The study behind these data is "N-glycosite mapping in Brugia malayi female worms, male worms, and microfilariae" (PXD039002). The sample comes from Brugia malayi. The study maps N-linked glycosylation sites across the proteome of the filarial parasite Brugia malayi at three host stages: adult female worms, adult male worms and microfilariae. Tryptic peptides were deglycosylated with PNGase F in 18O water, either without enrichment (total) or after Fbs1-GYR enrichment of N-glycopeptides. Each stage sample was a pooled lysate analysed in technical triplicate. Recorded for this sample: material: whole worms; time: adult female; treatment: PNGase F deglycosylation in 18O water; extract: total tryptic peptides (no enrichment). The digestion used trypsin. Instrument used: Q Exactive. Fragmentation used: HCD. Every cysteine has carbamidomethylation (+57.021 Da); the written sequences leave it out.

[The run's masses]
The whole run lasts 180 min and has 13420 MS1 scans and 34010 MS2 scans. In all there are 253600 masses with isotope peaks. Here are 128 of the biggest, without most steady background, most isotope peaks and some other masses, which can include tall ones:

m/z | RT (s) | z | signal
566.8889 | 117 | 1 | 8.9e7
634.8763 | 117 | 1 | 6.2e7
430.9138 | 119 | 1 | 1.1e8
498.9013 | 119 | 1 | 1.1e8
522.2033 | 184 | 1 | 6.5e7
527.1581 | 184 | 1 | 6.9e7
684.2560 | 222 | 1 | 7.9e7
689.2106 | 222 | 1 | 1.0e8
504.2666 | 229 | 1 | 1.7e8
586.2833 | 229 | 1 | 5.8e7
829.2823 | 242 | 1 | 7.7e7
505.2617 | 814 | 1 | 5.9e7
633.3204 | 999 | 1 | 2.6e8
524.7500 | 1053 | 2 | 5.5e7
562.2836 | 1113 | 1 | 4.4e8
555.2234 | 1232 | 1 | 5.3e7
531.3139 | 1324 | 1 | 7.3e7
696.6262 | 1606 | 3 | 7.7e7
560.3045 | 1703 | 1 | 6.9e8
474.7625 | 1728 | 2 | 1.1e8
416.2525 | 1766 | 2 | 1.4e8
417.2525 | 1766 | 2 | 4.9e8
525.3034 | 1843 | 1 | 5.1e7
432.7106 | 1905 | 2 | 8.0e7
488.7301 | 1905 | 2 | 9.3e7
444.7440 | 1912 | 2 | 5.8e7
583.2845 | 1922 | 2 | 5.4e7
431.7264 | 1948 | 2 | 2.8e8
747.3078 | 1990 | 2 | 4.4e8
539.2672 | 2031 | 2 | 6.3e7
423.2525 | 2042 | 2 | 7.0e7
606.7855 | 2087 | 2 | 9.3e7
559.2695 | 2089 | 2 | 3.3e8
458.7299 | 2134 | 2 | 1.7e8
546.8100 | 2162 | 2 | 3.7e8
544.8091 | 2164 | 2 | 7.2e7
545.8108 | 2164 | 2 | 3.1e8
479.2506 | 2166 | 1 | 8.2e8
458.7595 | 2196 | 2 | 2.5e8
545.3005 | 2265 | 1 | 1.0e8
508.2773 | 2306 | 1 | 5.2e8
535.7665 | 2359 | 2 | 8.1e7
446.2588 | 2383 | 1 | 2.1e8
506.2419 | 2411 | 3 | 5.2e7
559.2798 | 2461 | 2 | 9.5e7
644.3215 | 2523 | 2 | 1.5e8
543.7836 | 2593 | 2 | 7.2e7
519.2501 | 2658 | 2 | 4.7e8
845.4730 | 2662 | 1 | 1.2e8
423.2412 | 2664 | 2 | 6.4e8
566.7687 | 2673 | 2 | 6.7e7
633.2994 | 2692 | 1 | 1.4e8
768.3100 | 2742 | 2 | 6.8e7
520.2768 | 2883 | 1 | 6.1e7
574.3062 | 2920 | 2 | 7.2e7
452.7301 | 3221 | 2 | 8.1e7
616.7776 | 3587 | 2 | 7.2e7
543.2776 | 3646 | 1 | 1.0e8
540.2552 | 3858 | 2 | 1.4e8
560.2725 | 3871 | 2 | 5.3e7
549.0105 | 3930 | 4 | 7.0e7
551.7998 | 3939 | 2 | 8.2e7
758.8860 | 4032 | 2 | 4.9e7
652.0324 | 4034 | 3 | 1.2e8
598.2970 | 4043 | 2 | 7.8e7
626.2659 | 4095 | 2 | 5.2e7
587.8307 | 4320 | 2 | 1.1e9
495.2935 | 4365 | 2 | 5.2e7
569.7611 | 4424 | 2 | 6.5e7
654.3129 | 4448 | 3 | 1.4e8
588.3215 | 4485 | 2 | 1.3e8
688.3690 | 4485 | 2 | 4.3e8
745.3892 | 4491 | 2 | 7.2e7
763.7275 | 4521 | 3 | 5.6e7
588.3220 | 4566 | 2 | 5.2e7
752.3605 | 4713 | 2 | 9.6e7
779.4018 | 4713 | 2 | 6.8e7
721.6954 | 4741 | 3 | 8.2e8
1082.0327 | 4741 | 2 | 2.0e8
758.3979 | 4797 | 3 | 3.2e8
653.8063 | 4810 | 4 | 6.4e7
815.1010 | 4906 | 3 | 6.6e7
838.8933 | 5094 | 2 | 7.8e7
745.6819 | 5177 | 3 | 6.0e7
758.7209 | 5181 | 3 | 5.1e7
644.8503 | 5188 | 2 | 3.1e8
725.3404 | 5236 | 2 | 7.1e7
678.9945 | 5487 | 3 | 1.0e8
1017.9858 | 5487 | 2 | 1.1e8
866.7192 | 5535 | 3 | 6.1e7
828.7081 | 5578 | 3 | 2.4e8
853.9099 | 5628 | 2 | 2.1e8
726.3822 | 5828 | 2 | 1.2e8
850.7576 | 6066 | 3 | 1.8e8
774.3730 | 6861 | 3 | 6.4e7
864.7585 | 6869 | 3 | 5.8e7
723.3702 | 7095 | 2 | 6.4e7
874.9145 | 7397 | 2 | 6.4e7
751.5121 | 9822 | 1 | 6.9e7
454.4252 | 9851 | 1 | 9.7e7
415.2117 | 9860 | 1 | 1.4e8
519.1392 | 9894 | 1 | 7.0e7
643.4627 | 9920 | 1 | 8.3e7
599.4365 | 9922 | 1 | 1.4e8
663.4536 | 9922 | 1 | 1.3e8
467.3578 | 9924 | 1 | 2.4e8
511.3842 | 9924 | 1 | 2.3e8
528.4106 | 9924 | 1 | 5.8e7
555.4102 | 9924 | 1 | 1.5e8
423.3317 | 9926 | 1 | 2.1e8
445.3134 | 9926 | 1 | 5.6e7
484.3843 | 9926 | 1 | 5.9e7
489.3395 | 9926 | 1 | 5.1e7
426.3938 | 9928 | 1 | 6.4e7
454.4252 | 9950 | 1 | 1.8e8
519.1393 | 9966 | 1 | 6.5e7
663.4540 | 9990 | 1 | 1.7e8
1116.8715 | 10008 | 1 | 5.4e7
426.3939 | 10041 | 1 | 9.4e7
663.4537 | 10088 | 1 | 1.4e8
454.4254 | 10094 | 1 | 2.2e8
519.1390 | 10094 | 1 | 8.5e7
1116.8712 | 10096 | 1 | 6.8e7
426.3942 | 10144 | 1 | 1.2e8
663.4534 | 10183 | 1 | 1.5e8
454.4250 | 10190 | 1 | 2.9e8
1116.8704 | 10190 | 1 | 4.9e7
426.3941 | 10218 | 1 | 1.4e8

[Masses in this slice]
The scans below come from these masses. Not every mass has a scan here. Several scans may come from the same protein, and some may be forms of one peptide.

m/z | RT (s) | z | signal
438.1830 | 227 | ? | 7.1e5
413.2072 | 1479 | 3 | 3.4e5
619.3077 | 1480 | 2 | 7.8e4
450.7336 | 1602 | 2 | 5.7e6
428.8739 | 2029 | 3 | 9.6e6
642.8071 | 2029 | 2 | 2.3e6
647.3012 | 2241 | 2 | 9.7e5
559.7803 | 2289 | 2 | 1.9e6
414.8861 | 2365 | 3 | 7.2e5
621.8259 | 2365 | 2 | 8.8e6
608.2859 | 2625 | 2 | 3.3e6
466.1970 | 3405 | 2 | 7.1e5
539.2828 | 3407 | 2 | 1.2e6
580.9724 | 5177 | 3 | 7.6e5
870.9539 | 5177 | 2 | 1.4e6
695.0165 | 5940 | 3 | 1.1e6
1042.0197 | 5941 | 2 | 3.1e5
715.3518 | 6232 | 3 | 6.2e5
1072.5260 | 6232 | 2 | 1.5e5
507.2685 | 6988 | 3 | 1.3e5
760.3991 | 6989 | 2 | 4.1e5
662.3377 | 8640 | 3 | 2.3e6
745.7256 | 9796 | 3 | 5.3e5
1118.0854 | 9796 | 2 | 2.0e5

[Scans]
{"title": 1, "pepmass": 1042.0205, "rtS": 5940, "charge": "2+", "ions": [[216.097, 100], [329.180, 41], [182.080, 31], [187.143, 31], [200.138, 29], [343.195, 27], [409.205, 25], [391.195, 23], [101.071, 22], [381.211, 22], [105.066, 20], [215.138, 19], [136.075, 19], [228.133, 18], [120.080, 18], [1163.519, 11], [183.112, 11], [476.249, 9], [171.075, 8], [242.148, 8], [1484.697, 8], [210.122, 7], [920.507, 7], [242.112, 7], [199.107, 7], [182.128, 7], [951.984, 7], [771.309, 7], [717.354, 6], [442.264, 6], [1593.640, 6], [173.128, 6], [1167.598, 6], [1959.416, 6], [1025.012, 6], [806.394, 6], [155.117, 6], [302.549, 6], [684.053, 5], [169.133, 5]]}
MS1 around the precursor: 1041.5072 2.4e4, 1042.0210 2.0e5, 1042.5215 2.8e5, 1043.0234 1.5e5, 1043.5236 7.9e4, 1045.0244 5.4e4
Fragment assignments: immonium Q at 101.071 | immonium F at 120.080 | immonium Y at 136.075 | y1 at 182.080 | internal TI-CO at 187.143 | internal PT at 199.107 | internal QV-CO at 200.138 | internal TI at 215.138 | b2 at 216.097 | internal QV at 228.133 | internal QI at 242.148 | b3 at 329.180 | internal TIQ at 343.195 | y3-H2O at 391.195 | y3 at 409.205 | internal VTIQ at 442.264 | b4 at 476.249 | b7-H2O at 717.354 | b8 at 806.394 | y8 at 920.507 | b11 at 1163.519
Putative peptide: SQIFSTAADNQPTVTIQVY
Confidence: 90%

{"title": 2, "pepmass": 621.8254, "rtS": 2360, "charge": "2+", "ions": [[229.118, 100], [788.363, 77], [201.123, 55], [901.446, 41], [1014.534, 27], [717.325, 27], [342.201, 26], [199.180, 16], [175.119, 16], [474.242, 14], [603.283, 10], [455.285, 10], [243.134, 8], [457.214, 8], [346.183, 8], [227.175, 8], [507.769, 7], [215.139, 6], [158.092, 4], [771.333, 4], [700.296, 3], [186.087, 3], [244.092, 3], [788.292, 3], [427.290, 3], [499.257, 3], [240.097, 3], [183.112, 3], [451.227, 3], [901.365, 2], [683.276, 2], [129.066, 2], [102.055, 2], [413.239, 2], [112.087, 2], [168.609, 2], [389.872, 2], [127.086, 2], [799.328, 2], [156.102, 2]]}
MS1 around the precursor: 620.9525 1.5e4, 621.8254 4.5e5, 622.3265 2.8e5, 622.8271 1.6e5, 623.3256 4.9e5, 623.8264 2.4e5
Fragment assignments: immonium E at 102.055 | immonium R-NH3 at 112.087 | y1-NH3 at 158.092 | y1 at 175.119 | internal AN at 186.087 | internal II-CO at 199.180 | a2 at 201.123 | internal EI-CO at 215.139 | internal II at 227.175 | b2 at 229.118 | internal EI at 243.134 | internal NE at 244.092 | b3 at 342.201 | y3 at 346.183 | a4 at 427.290 | y8 2+ at 451.227 | b4 at 455.285 | y4-NH3 at 457.214 | y4 at 474.242 | y9-NH3 2+ at 499.257 | y9 2+ at 507.769 | y5 at 603.283 | y6-NH3 at 700.296 | y6 at 717.325 | y7-NH3 at 771.333 | y7 at 788.363 | y8 at 901.446 | y9 at 1014.534
Putative peptide: VEIIANEQGNR
Confidence: 99%

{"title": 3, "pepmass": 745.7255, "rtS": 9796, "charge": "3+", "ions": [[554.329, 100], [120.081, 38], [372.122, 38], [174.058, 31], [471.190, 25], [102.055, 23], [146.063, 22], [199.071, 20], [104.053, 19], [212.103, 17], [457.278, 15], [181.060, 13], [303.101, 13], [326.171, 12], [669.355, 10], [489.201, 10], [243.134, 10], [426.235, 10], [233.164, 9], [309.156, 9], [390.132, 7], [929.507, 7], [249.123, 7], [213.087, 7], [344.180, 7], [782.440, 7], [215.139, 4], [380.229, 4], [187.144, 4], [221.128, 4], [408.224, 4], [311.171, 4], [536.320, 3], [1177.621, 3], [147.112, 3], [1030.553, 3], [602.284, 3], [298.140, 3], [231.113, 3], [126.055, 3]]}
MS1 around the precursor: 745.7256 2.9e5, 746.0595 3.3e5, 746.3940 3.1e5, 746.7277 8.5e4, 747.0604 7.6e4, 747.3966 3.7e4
Fragment assignments: immonium E at 102.055 | immonium M at 104.053 | immonium F at 120.081 | a1 at 146.063 | y1 at 147.112 | b1 at 174.058 | internal TL-CO at 187.144 | internal PN at 212.103 | internal DP at 213.087 | internal TL at 215.139 | internal FT-CO at 221.128 | internal FT-H2O at 231.113 | internal LE at 243.134 | internal FT at 249.123 | b2 at 303.101 | internal PPN at 309.156 | internal PNV at 311.171 | internal IDP at 326.171 | internal LET at 344.180 | b3-H2O at 372.122 | b3 at 390.132 | internal PPNV at 408.224 | y4 at 457.278 | b4-H2O at 471.190 | b4 at 489.201 | y5 at 554.329 | b5 at 602.284 | y6 at 669.355 | y7 at 782.440 | y8 at 929.507 | y9 at 1030.553 | y10 at 1177.621
Putative peptide: (ac)-MESVLETLLFTFIDPPNVK
Confidence: 99%

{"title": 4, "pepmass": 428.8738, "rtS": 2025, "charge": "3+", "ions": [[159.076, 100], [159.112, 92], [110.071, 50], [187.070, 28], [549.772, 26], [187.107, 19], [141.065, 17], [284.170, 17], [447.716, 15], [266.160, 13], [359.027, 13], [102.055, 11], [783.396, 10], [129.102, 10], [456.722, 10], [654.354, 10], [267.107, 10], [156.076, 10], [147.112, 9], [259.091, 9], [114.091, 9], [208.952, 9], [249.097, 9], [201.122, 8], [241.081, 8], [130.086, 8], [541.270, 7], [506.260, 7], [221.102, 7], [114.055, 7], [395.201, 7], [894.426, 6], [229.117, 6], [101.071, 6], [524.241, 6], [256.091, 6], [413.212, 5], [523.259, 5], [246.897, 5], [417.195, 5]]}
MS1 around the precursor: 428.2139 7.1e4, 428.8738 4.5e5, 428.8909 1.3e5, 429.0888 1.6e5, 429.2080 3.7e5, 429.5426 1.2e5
Fragment assignments: immonium Q at 101.071 | immonium E at 102.055 | immonium H at 110.071 | y1-H2O at 129.102 | y1-NH3 at 130.086 | y1 at 147.112 | a2 at 159.076 | internal SV-CO at 159.112 | b2 at 187.070 | internal SV at 187.107 | internal VE-CO at 201.122 | internal VE at 229.117 | internal EE-H2O at 241.081 | internal EH-H2O at 249.097 | b3-H2O at 256.091 | internal EE at 259.091 | y2-H2O at 266.160 | internal EH at 267.107 | y2 at 284.170 | y3-H2O at 395.201 | y3 at 413.212 | y7-H2O 2+ at 447.716 | y7 2+ at 456.722 | y8 2+ at 506.260 | y4-H2O at 523.259 | y4-NH3 at 524.241 | y4 at 541.270 | y9 2+ at 549.772 | y5 at 654.354 | y6 at 783.396 | y7-H2O at 894.426
Putative peptide: DASVEELQEHK
Confidence: 99%

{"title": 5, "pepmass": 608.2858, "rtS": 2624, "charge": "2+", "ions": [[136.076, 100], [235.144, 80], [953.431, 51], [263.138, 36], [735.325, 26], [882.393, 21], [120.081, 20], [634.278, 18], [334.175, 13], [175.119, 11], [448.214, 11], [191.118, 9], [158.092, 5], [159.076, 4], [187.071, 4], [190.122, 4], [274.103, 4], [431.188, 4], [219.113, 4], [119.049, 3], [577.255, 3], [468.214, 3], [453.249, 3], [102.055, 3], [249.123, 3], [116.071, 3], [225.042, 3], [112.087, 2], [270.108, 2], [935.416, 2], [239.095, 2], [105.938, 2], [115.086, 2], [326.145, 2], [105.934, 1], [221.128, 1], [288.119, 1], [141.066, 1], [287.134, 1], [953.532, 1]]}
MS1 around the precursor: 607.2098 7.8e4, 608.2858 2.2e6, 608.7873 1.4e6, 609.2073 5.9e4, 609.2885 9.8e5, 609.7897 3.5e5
Fragment assignments: immonium E at 102.055 | immonium R-NH3 at 112.087 | immonium F at 120.081 | immonium Y at 136.076 | internal TG-H2O at 141.066 | y1-NH3 at 158.092 | internal TG at 159.076 | y1 at 175.119 | internal GE at 187.071 | internal AF-CO at 191.118 | internal AF at 219.113 | internal FT-CO at 221.128 | a2 at 235.144 | internal FT at 249.123 | b2 at 263.138 | internal TGE-H2O at 270.108 | internal GES at 274.103 | y2-NH3 at 287.134 | internal TGE at 288.119 | b3 at 334.175 | y4-NH3 at 431.188 | y4 at 448.214 | y9-H2O 2+ at 468.214 | y5 at 577.255 | y6 at 634.278 | y7 at 735.325 | y8 at 882.393 | y9-H2O at 935.416 | y9 at 953.431
Putative peptide: YVAFTGESGER
Confidence: 99%

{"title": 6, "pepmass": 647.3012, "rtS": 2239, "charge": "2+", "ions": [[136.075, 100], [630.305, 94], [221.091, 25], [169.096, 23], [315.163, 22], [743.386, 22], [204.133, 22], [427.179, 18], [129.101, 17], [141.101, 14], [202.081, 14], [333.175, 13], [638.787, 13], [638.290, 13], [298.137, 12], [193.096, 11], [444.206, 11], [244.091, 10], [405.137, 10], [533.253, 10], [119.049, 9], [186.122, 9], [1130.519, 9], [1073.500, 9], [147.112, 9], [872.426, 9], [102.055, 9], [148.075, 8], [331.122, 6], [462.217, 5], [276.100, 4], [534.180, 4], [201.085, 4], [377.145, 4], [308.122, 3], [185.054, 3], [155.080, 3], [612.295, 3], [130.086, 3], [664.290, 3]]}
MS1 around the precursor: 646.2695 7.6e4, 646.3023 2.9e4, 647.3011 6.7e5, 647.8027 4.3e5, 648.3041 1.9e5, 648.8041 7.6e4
Fragment assignments: immonium E at 102.055 | y1-H2O at 129.101 | y1-NH3 at 130.086 | immonium Y at 136.075 | internal PA-CO at 141.101 | y1 at 147.112 | internal PA at 169.096 | y2-H2O at 186.122 | a2 at 193.096 | internal AE at 201.085 | internal SN at 202.081 | y2 at 204.133 | b2 at 221.091 | internal NE at 244.091 | internal PAE at 298.137 | b3 at 308.122 | y3-H2O at 315.163 | internal SNE at 331.122 | y3 at 333.175 | b4-NH3 at 405.137 | internal PAEE at 427.179 | y4-H2O at 444.206 | y4 at 462.217 | y5 at 533.253 | b5-NH3 at 534.180 | y6-H2O at 612.295 | y6 at 630.305 | p-H2O 2+ at 638.290 | p-NH3 2+ at 638.787 | b6 at 664.290 | y7 at 743.386 | y8 at 872.426 | y10 at 1073.500 | y11 at 1130.519
Putative peptide: YGSNELPAEEGK
Confidence: 99%

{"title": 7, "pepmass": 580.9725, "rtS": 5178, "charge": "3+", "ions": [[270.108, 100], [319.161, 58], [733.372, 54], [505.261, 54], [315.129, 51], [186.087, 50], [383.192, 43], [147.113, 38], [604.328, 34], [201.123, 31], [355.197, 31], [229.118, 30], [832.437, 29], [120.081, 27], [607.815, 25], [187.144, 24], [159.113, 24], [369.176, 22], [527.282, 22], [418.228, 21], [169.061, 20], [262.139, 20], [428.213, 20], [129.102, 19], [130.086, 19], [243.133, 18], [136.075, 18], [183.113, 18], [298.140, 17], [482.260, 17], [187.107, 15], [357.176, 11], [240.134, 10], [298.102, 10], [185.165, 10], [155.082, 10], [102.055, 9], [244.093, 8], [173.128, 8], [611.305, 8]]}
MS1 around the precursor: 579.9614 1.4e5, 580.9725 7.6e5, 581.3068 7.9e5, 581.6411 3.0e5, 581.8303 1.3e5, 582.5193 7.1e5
Fragment assignments: immonium E at 102.055 | y1-H2O at 129.102 | y1-NH3 at 130.086 | y1 at 147.113 | internal PG at 155.082 | internal VS-CO at 159.113 | b2-NH3 at 169.061 | b2 at 186.087 | internal VS at 187.107 | internal DI-CO at 201.123 | internal DI at 229.118 | internal EL at 243.133 | internal NE at 244.093 | y2 at 262.139 | internal PGD at 270.108 | b3-NH3 at 298.102 | b3 at 315.129 | y3 at 319.161 | internal NEL at 357.176 | internal VPGD at 369.176 | internal PGDI at 383.192 | y4 at 418.228 | b4 at 428.213 | internal PGDIV at 482.260 | y5 at 505.261 | b5 at 527.282 | y6 at 604.328 | y12 2+ at 607.815 | internal PGDIVE at 611.305 | y7 at 733.372 | y8 at 832.437
Putative peptide: ANELVPGDIVEVSVGDK
Confidence: 99%

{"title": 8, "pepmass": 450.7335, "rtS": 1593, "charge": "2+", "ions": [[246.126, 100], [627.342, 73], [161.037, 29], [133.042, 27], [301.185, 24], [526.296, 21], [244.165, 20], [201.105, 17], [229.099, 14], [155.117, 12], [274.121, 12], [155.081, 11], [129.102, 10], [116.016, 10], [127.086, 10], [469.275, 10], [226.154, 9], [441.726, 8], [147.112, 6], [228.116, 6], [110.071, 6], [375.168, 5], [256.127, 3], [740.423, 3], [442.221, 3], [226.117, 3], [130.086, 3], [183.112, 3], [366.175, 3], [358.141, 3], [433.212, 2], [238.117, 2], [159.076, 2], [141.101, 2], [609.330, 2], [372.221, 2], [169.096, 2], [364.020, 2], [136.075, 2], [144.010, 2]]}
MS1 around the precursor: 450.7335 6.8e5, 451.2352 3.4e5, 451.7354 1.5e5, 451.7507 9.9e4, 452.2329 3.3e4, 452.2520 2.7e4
Fragment assignments: internal GP-CO at 127.086 | y1-H2O at 129.102 | y1-NH3 at 130.086 | a1 at 133.042 | internal PA-CO at 141.101 | y1 at 147.112 | internal GP at 155.081 | internal TG at 159.076 | internal PA at 169.096 | internal GPA at 226.117 | y2-H2O at 226.154 | internal TGP-H2O at 238.117 | y2 at 244.165 | a2 at 246.126 | internal TGP at 256.127 | b2 at 274.121 | y3 at 301.185 | y4 at 372.221 | b3 at 375.168 | p-H2O 2+ at 441.726 | p-NH3 2+ at 442.221 | y5 at 469.275 | y6 at 526.296 | y7-H2O at 609.330 | y7 at 627.342 | y8 at 740.423
Putative peptide: CITGPAGPK
Confidence: 99%

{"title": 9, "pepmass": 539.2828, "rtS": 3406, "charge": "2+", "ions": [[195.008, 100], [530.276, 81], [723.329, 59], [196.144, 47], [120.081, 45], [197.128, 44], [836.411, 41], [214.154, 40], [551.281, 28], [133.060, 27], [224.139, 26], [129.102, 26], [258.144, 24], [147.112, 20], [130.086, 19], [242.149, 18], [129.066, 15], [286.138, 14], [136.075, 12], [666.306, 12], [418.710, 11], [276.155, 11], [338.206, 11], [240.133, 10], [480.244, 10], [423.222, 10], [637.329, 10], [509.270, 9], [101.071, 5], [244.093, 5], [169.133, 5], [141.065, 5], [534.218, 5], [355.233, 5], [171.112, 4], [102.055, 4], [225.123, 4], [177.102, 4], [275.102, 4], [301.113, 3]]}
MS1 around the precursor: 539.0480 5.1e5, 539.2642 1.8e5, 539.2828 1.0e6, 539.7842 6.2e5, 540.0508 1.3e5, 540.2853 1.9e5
Fragment assignments: a1 at 101.071 | immonium E at 102.055 | immonium F at 120.081 | internal AG at 129.066 | y1-H2O at 129.102 | y1-NH3 at 130.086 | y1 at 147.112 | internal LG at 171.112 | a2 at 214.154 | b2-H2O at 224.139 | b2-NH3 at 225.123 | b2 at 242.149 | internal GDA at 244.093 | y2-H2O at 258.144 | y2 at 276.155 | internal LGD at 286.138 | internal GDAG at 301.113 | b3-NH3 at 338.206 | b3 at 355.233 | y8 2+ at 418.710 | y3 at 423.222 | y4 at 480.244 | b5-H2O at 509.270 | p-H2O 2+ at 530.276 | y5 at 551.281 | b7-H2O at 637.329 | y6 at 666.306 | y7 at 723.329 | y8 at 836.411
Putative peptide: QLLGDAGFEK
Confidence: 99%

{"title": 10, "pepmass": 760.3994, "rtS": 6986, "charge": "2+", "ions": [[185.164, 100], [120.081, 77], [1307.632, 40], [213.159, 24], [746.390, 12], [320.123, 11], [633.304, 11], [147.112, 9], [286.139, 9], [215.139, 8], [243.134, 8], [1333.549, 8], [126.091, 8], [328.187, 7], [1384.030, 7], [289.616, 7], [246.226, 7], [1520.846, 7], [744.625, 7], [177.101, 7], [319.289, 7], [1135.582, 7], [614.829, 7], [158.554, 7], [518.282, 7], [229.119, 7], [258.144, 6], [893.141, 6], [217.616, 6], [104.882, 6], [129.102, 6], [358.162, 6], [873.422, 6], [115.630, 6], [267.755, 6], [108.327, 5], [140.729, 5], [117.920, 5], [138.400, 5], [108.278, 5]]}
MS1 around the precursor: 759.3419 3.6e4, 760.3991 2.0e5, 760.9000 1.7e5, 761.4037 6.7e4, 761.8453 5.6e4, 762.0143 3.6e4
Fragment assignments: immonium F at 120.081 | y1-H2O at 129.102 | y1 at 147.112 | a2 at 185.164 | b2 at 213.159 | internal EI-CO at 215.139 | internal ID at 229.119 | internal EI at 243.134 | y2-H2O at 258.144 | internal IDG at 286.139 | internal DGF at 320.123 | b3 at 328.187 | internal LDE at 358.162 | y4 at 518.282 | y5 at 633.304 | y6 at 746.390 | y9 at 1135.582 | y11 at 1307.632
Putative peptide: VIDGFEILDELEK
Confidence: 95%

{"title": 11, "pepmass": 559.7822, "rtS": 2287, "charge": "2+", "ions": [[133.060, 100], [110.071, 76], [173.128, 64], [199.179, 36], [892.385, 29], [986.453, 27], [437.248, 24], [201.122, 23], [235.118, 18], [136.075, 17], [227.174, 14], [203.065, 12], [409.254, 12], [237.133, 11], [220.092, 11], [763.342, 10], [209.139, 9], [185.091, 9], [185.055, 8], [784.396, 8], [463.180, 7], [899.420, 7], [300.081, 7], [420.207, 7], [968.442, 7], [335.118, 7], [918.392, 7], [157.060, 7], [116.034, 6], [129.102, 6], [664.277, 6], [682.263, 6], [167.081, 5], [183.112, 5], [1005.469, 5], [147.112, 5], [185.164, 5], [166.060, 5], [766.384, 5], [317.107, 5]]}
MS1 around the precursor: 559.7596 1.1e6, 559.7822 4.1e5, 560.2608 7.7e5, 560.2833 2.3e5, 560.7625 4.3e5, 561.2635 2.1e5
Fragment assignments: y1-H2O at 129.102 | y1 at 147.112 | a2 at 199.179 | b2 at 227.174 | y4 at 420.207 | y6 at 664.277 | y7 at 763.342 | y8 at 892.385 | y9 at 1005.469
Putative peptide: IIEVDESGEK
Confidence: 99%

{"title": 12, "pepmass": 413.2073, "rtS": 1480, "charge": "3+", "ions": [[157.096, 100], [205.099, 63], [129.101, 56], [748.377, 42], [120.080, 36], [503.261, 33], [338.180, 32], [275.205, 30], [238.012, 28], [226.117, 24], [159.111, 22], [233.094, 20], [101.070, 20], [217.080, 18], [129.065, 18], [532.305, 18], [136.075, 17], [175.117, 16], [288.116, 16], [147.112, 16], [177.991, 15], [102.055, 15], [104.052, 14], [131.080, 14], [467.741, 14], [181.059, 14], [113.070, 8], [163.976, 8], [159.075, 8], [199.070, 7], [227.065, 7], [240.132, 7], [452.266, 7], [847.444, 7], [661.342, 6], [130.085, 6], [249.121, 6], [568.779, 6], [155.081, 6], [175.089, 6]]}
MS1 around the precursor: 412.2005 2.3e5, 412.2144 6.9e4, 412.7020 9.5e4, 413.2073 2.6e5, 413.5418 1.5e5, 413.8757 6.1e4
Fragment assignments: immonium E at 102.055 | immonium M at 104.052 | y1-H2O at 129.101 | y1-NH3 at 130.085 | y1 at 147.112 | a2 at 205.099 | b2 at 233.094 | y2 at 275.205 | internal SEA at 288.116 | y9 2+ at 467.741 | y10 2+ at 503.261 | y5 at 532.305 | y11 2+ at 568.779 | y6 at 661.342 | y7 at 748.377 | y8 at 847.444
Putative peptide: TMASVSEAADKK
Confidence: 99%

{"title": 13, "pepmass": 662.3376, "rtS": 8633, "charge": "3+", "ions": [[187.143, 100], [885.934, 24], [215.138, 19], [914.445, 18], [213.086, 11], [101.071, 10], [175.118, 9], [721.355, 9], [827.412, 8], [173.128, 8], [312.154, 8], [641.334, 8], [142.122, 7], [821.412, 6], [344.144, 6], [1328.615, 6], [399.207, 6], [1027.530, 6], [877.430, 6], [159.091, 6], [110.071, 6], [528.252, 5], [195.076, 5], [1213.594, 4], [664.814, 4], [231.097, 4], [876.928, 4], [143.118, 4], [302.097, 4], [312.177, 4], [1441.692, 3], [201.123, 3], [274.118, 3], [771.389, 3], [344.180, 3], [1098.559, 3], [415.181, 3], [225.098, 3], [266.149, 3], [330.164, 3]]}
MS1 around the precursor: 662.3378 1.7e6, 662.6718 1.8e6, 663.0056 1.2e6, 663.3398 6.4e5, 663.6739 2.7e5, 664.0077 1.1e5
Fragment assignments: immonium H at 110.071 | immonium W at 159.091 | internal TV-CO at 173.128 | y1 at 175.118 | a2 at 187.143 | internal TV at 201.123 | internal ET-H2O at 213.086 | b2 at 215.138 | internal SH at 225.098 | internal ET at 231.097 | internal SW at 274.118 | internal DDA at 302.097 | internal ETV-H2O at 312.154 | y2 at 312.177 | internal ETV at 330.164 | internal LDD at 344.144 | b3 at 344.180 | y3 at 399.207 | internal LDDA at 415.181 | y4 at 528.252 | y5 at 641.334 | y11 2+ at 664.814 | y12 2+ at 721.355 | y14 2+ at 821.412 | y6 at 827.412 | y15-H2O 2+ at 876.928 | y15-H2O 2+ isotope at 877.430 | y15 2+ at 885.934 | y7 at 914.445 | y8 at 1027.530 | y9 at 1098.559 | y10 at 1213.594 | y11 at 1328.615 | y12 at 1441.692
Putative peptide: TIETVLDDAISWLESHR
Confidence: 99%

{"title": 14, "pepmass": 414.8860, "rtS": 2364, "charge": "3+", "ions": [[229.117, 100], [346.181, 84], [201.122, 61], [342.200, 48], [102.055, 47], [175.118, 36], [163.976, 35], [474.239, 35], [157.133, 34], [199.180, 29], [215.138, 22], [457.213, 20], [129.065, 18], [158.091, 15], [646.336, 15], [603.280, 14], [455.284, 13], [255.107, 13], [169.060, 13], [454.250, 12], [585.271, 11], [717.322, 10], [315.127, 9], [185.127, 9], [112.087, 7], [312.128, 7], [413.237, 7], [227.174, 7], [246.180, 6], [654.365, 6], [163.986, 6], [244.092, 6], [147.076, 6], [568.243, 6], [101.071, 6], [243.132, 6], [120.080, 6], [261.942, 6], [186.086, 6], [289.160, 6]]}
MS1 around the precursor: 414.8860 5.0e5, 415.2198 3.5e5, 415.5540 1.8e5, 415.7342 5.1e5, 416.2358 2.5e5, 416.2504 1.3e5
The same neutral mass as scan 2, at another charge and at about the same time. Shared peaks include scan 2's b2, b3, b4, y1, y3, y4, y5 and y6.
Fragment assignments: immonium Q at 101.071 | immonium E at 102.055 | immonium R-NH3 at 112.087 | internal IA-CO at 157.133 | y1-NH3 at 158.091 | y1 at 175.118 | internal IA at 185.127 | internal AN at 186.086 | internal II-CO at 199.180 | a2 at 201.122 | internal EI-CO at 215.138 | internal II at 227.174 | b2 at 229.117 | internal EI at 243.132 | internal NE at 244.092 | y2 at 289.160 | internal ANE at 315.127 | b3 at 342.200 | y3 at 346.181 | b4 at 455.284 | y4-NH3 at 457.213 | y4 at 474.239 | y5-H2O at 585.271 | y5 at 603.280 | y6 at 717.322
Putative peptide: VEIIANEQGNR
Confidence: 99%

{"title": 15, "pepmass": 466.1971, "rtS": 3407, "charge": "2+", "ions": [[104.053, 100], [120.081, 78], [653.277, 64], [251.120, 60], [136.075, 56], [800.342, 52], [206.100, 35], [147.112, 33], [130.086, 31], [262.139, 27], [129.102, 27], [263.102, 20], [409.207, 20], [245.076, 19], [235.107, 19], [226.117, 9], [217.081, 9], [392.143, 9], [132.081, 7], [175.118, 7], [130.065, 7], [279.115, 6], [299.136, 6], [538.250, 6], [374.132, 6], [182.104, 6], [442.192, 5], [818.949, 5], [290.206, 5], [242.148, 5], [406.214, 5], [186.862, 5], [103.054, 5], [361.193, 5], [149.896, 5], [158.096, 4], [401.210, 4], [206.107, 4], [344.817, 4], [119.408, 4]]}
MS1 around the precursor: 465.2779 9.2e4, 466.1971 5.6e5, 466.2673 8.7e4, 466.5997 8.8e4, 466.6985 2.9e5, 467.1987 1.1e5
Fragment assignments: immonium M at 104.053 | immonium F at 120.081 | y1-H2O at 129.102 | y1-NH3 at 130.086 | y1 at 147.112 | internal DE-CO at 217.081 | internal FD-CO at 235.107 | internal DE at 245.076 | a2 at 251.120 | y2 at 262.139 | internal FD at 263.102 | b2 at 279.115 | internal FDE-H2O at 374.132 | internal FDE at 392.143 | y3 at 409.207 | y4 at 538.250 | y5 at 653.277 | y6 at 800.342
Putative peptide: MFDEFDK
Confidence: 99%

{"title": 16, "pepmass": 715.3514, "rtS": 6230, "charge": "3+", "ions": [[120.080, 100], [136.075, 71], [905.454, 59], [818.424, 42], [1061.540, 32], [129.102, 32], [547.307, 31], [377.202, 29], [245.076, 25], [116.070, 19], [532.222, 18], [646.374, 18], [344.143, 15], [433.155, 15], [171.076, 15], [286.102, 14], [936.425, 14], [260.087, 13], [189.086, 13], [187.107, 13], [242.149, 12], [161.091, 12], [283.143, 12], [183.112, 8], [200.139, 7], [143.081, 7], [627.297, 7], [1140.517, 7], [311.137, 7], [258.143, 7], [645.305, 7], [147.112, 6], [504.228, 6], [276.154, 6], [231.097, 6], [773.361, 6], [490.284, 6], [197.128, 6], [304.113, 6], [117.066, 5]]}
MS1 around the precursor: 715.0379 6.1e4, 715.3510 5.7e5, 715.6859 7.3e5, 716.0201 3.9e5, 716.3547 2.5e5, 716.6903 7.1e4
Fragment assignments: immonium F at 120.080 | y1-H2O at 129.102 | immonium Y at 136.075 | y1 at 147.112 | a2 at 161.091 | b2-H2O at 171.076 | internal VS at 187.107 | b2 at 189.086 | internal TE at 231.097 | internal LQ at 242.149 | internal DE at 245.076 | y2-H2O at 258.143 | internal SGD at 260.087 | y2 at 276.154 | internal YF-CO at 283.143 | b3-H2O at 286.102 | b3 at 304.113 | internal YF at 311.137 | internal DEV at 344.143 | y3 at 377.202 | b4 at 433.155 | y4 at 490.284 | a5 at 504.228 | b5 at 532.222 | y5 at 547.307 | b6-H2O at 627.297 | b6 at 645.305 | y6 at 646.374 | b7 at 773.361 | y8 at 818.424 | y9 at 905.454 | b8 at 936.425 | y11 at 1061.540 | b10 at 1140.517
Putative peptide: STDEVLQYFGVSGDVGLTEK
Confidence: 99%

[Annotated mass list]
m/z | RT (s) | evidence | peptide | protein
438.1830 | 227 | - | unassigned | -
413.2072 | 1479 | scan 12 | TMASVSEAADKK | Bm5308 (A0A0H5S448)
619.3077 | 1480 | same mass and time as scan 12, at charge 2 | TMASVSEAADKK | Bm5308 (A0A0H5S448)
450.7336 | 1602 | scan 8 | CITGPAGPK | Bm4605 (A0A0K0JFE2)
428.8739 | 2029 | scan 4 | DASVEELQEHK | Endoplasmic reticulum chaperone BIP (A0A4E9F3R8)
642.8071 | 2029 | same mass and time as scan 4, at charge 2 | DASVEELQEHK | Endoplasmic reticulum chaperone BIP (A0A4E9F3R8)
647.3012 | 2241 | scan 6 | YGSNELPAEEGK | bma-sca-1
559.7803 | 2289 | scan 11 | IIEVDESGEK | Bm5308 (A0A0H5S448)
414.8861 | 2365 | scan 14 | VEIIANEQGNR | Endoplasmic reticulum chaperone BIP (A0A4E9F3R8)
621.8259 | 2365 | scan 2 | VEIIANEQGNR | Endoplasmic reticulum chaperone BIP (A0A4E9F3R8)
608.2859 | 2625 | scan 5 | YVAFTGESGER | Endoplasmic reticulum chaperone BIP (A0A4E9F3R8)
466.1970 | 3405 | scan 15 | MFDEFDK | Bm5308 (A0A0H5S448)
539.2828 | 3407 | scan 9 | QLLGDAGFEK | Bm5308 (A0A0H5S448)
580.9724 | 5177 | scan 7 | ANELVPGDIVEVSVGDK | bma-sca-1
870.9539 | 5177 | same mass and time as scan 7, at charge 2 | ANELVPGDIVEVSVGDK | bma-sca-1
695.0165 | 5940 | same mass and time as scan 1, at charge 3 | SQIFSTAADNQPTVTIQVY | Endoplasmic reticulum chaperone BIP (A0A4E9F3R8)
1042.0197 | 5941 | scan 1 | SQIFSTAADNQPTVTIQVY | Endoplasmic reticulum chaperone BIP (A0A4E9F3R8)
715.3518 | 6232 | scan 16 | STDEVLQYFGVSGDVGLTEK | bma-sca-1
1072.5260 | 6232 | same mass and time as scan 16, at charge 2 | STDEVLQYFGVSGDVGLTEK | bma-sca-1
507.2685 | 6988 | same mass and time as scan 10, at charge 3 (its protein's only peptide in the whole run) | VIDGFEILDELEK | Bma-cyn-10 (rests on one peptide)
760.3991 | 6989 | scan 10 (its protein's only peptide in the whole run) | VIDGFEILDELEK | Bma-cyn-10 (rests on one peptide)
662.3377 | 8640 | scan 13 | TIETVLDDAISWLESHR | Endoplasmic reticulum chaperone BIP (A0A4E9F3R8)
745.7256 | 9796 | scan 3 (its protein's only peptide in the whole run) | (ac)-MESVLETLLFTFIDPPNVK | Oligosaccharyltransferase complex subunit (A0A0J9XL27) (rests on one peptide)
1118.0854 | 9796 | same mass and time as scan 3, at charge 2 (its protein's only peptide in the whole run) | (ac)-MESVLETLLFTFIDPPNVK | Oligosaccharyltransferase complex subunit (A0A0J9XL27) (rests on one peptide)

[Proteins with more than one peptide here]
- Scans 1, 2, 4, 5, 13 and 14: 5 peptides of Endoplasmic reticulum chaperone BIP (Bm13661, A0A4E9F3R8). These scans cover residues 64-74, 79-89, 462-480 and 607-634 of its 669 residues.
- Scans 6, 7 and 16: 3 peptides of Calcium-transporting ATPase (bma-sca-1, A0A0I9R347). These scans cover residues 8-27, 36-47 and 145-161 of its 1065 residues.
- Scans 9, 11, 12 and 15: 4 peptides of Bm5308 (Bm5308, A0A0H5S448). These scans cover residues 71-80, 132-150 and 328-337 of its 358 residues.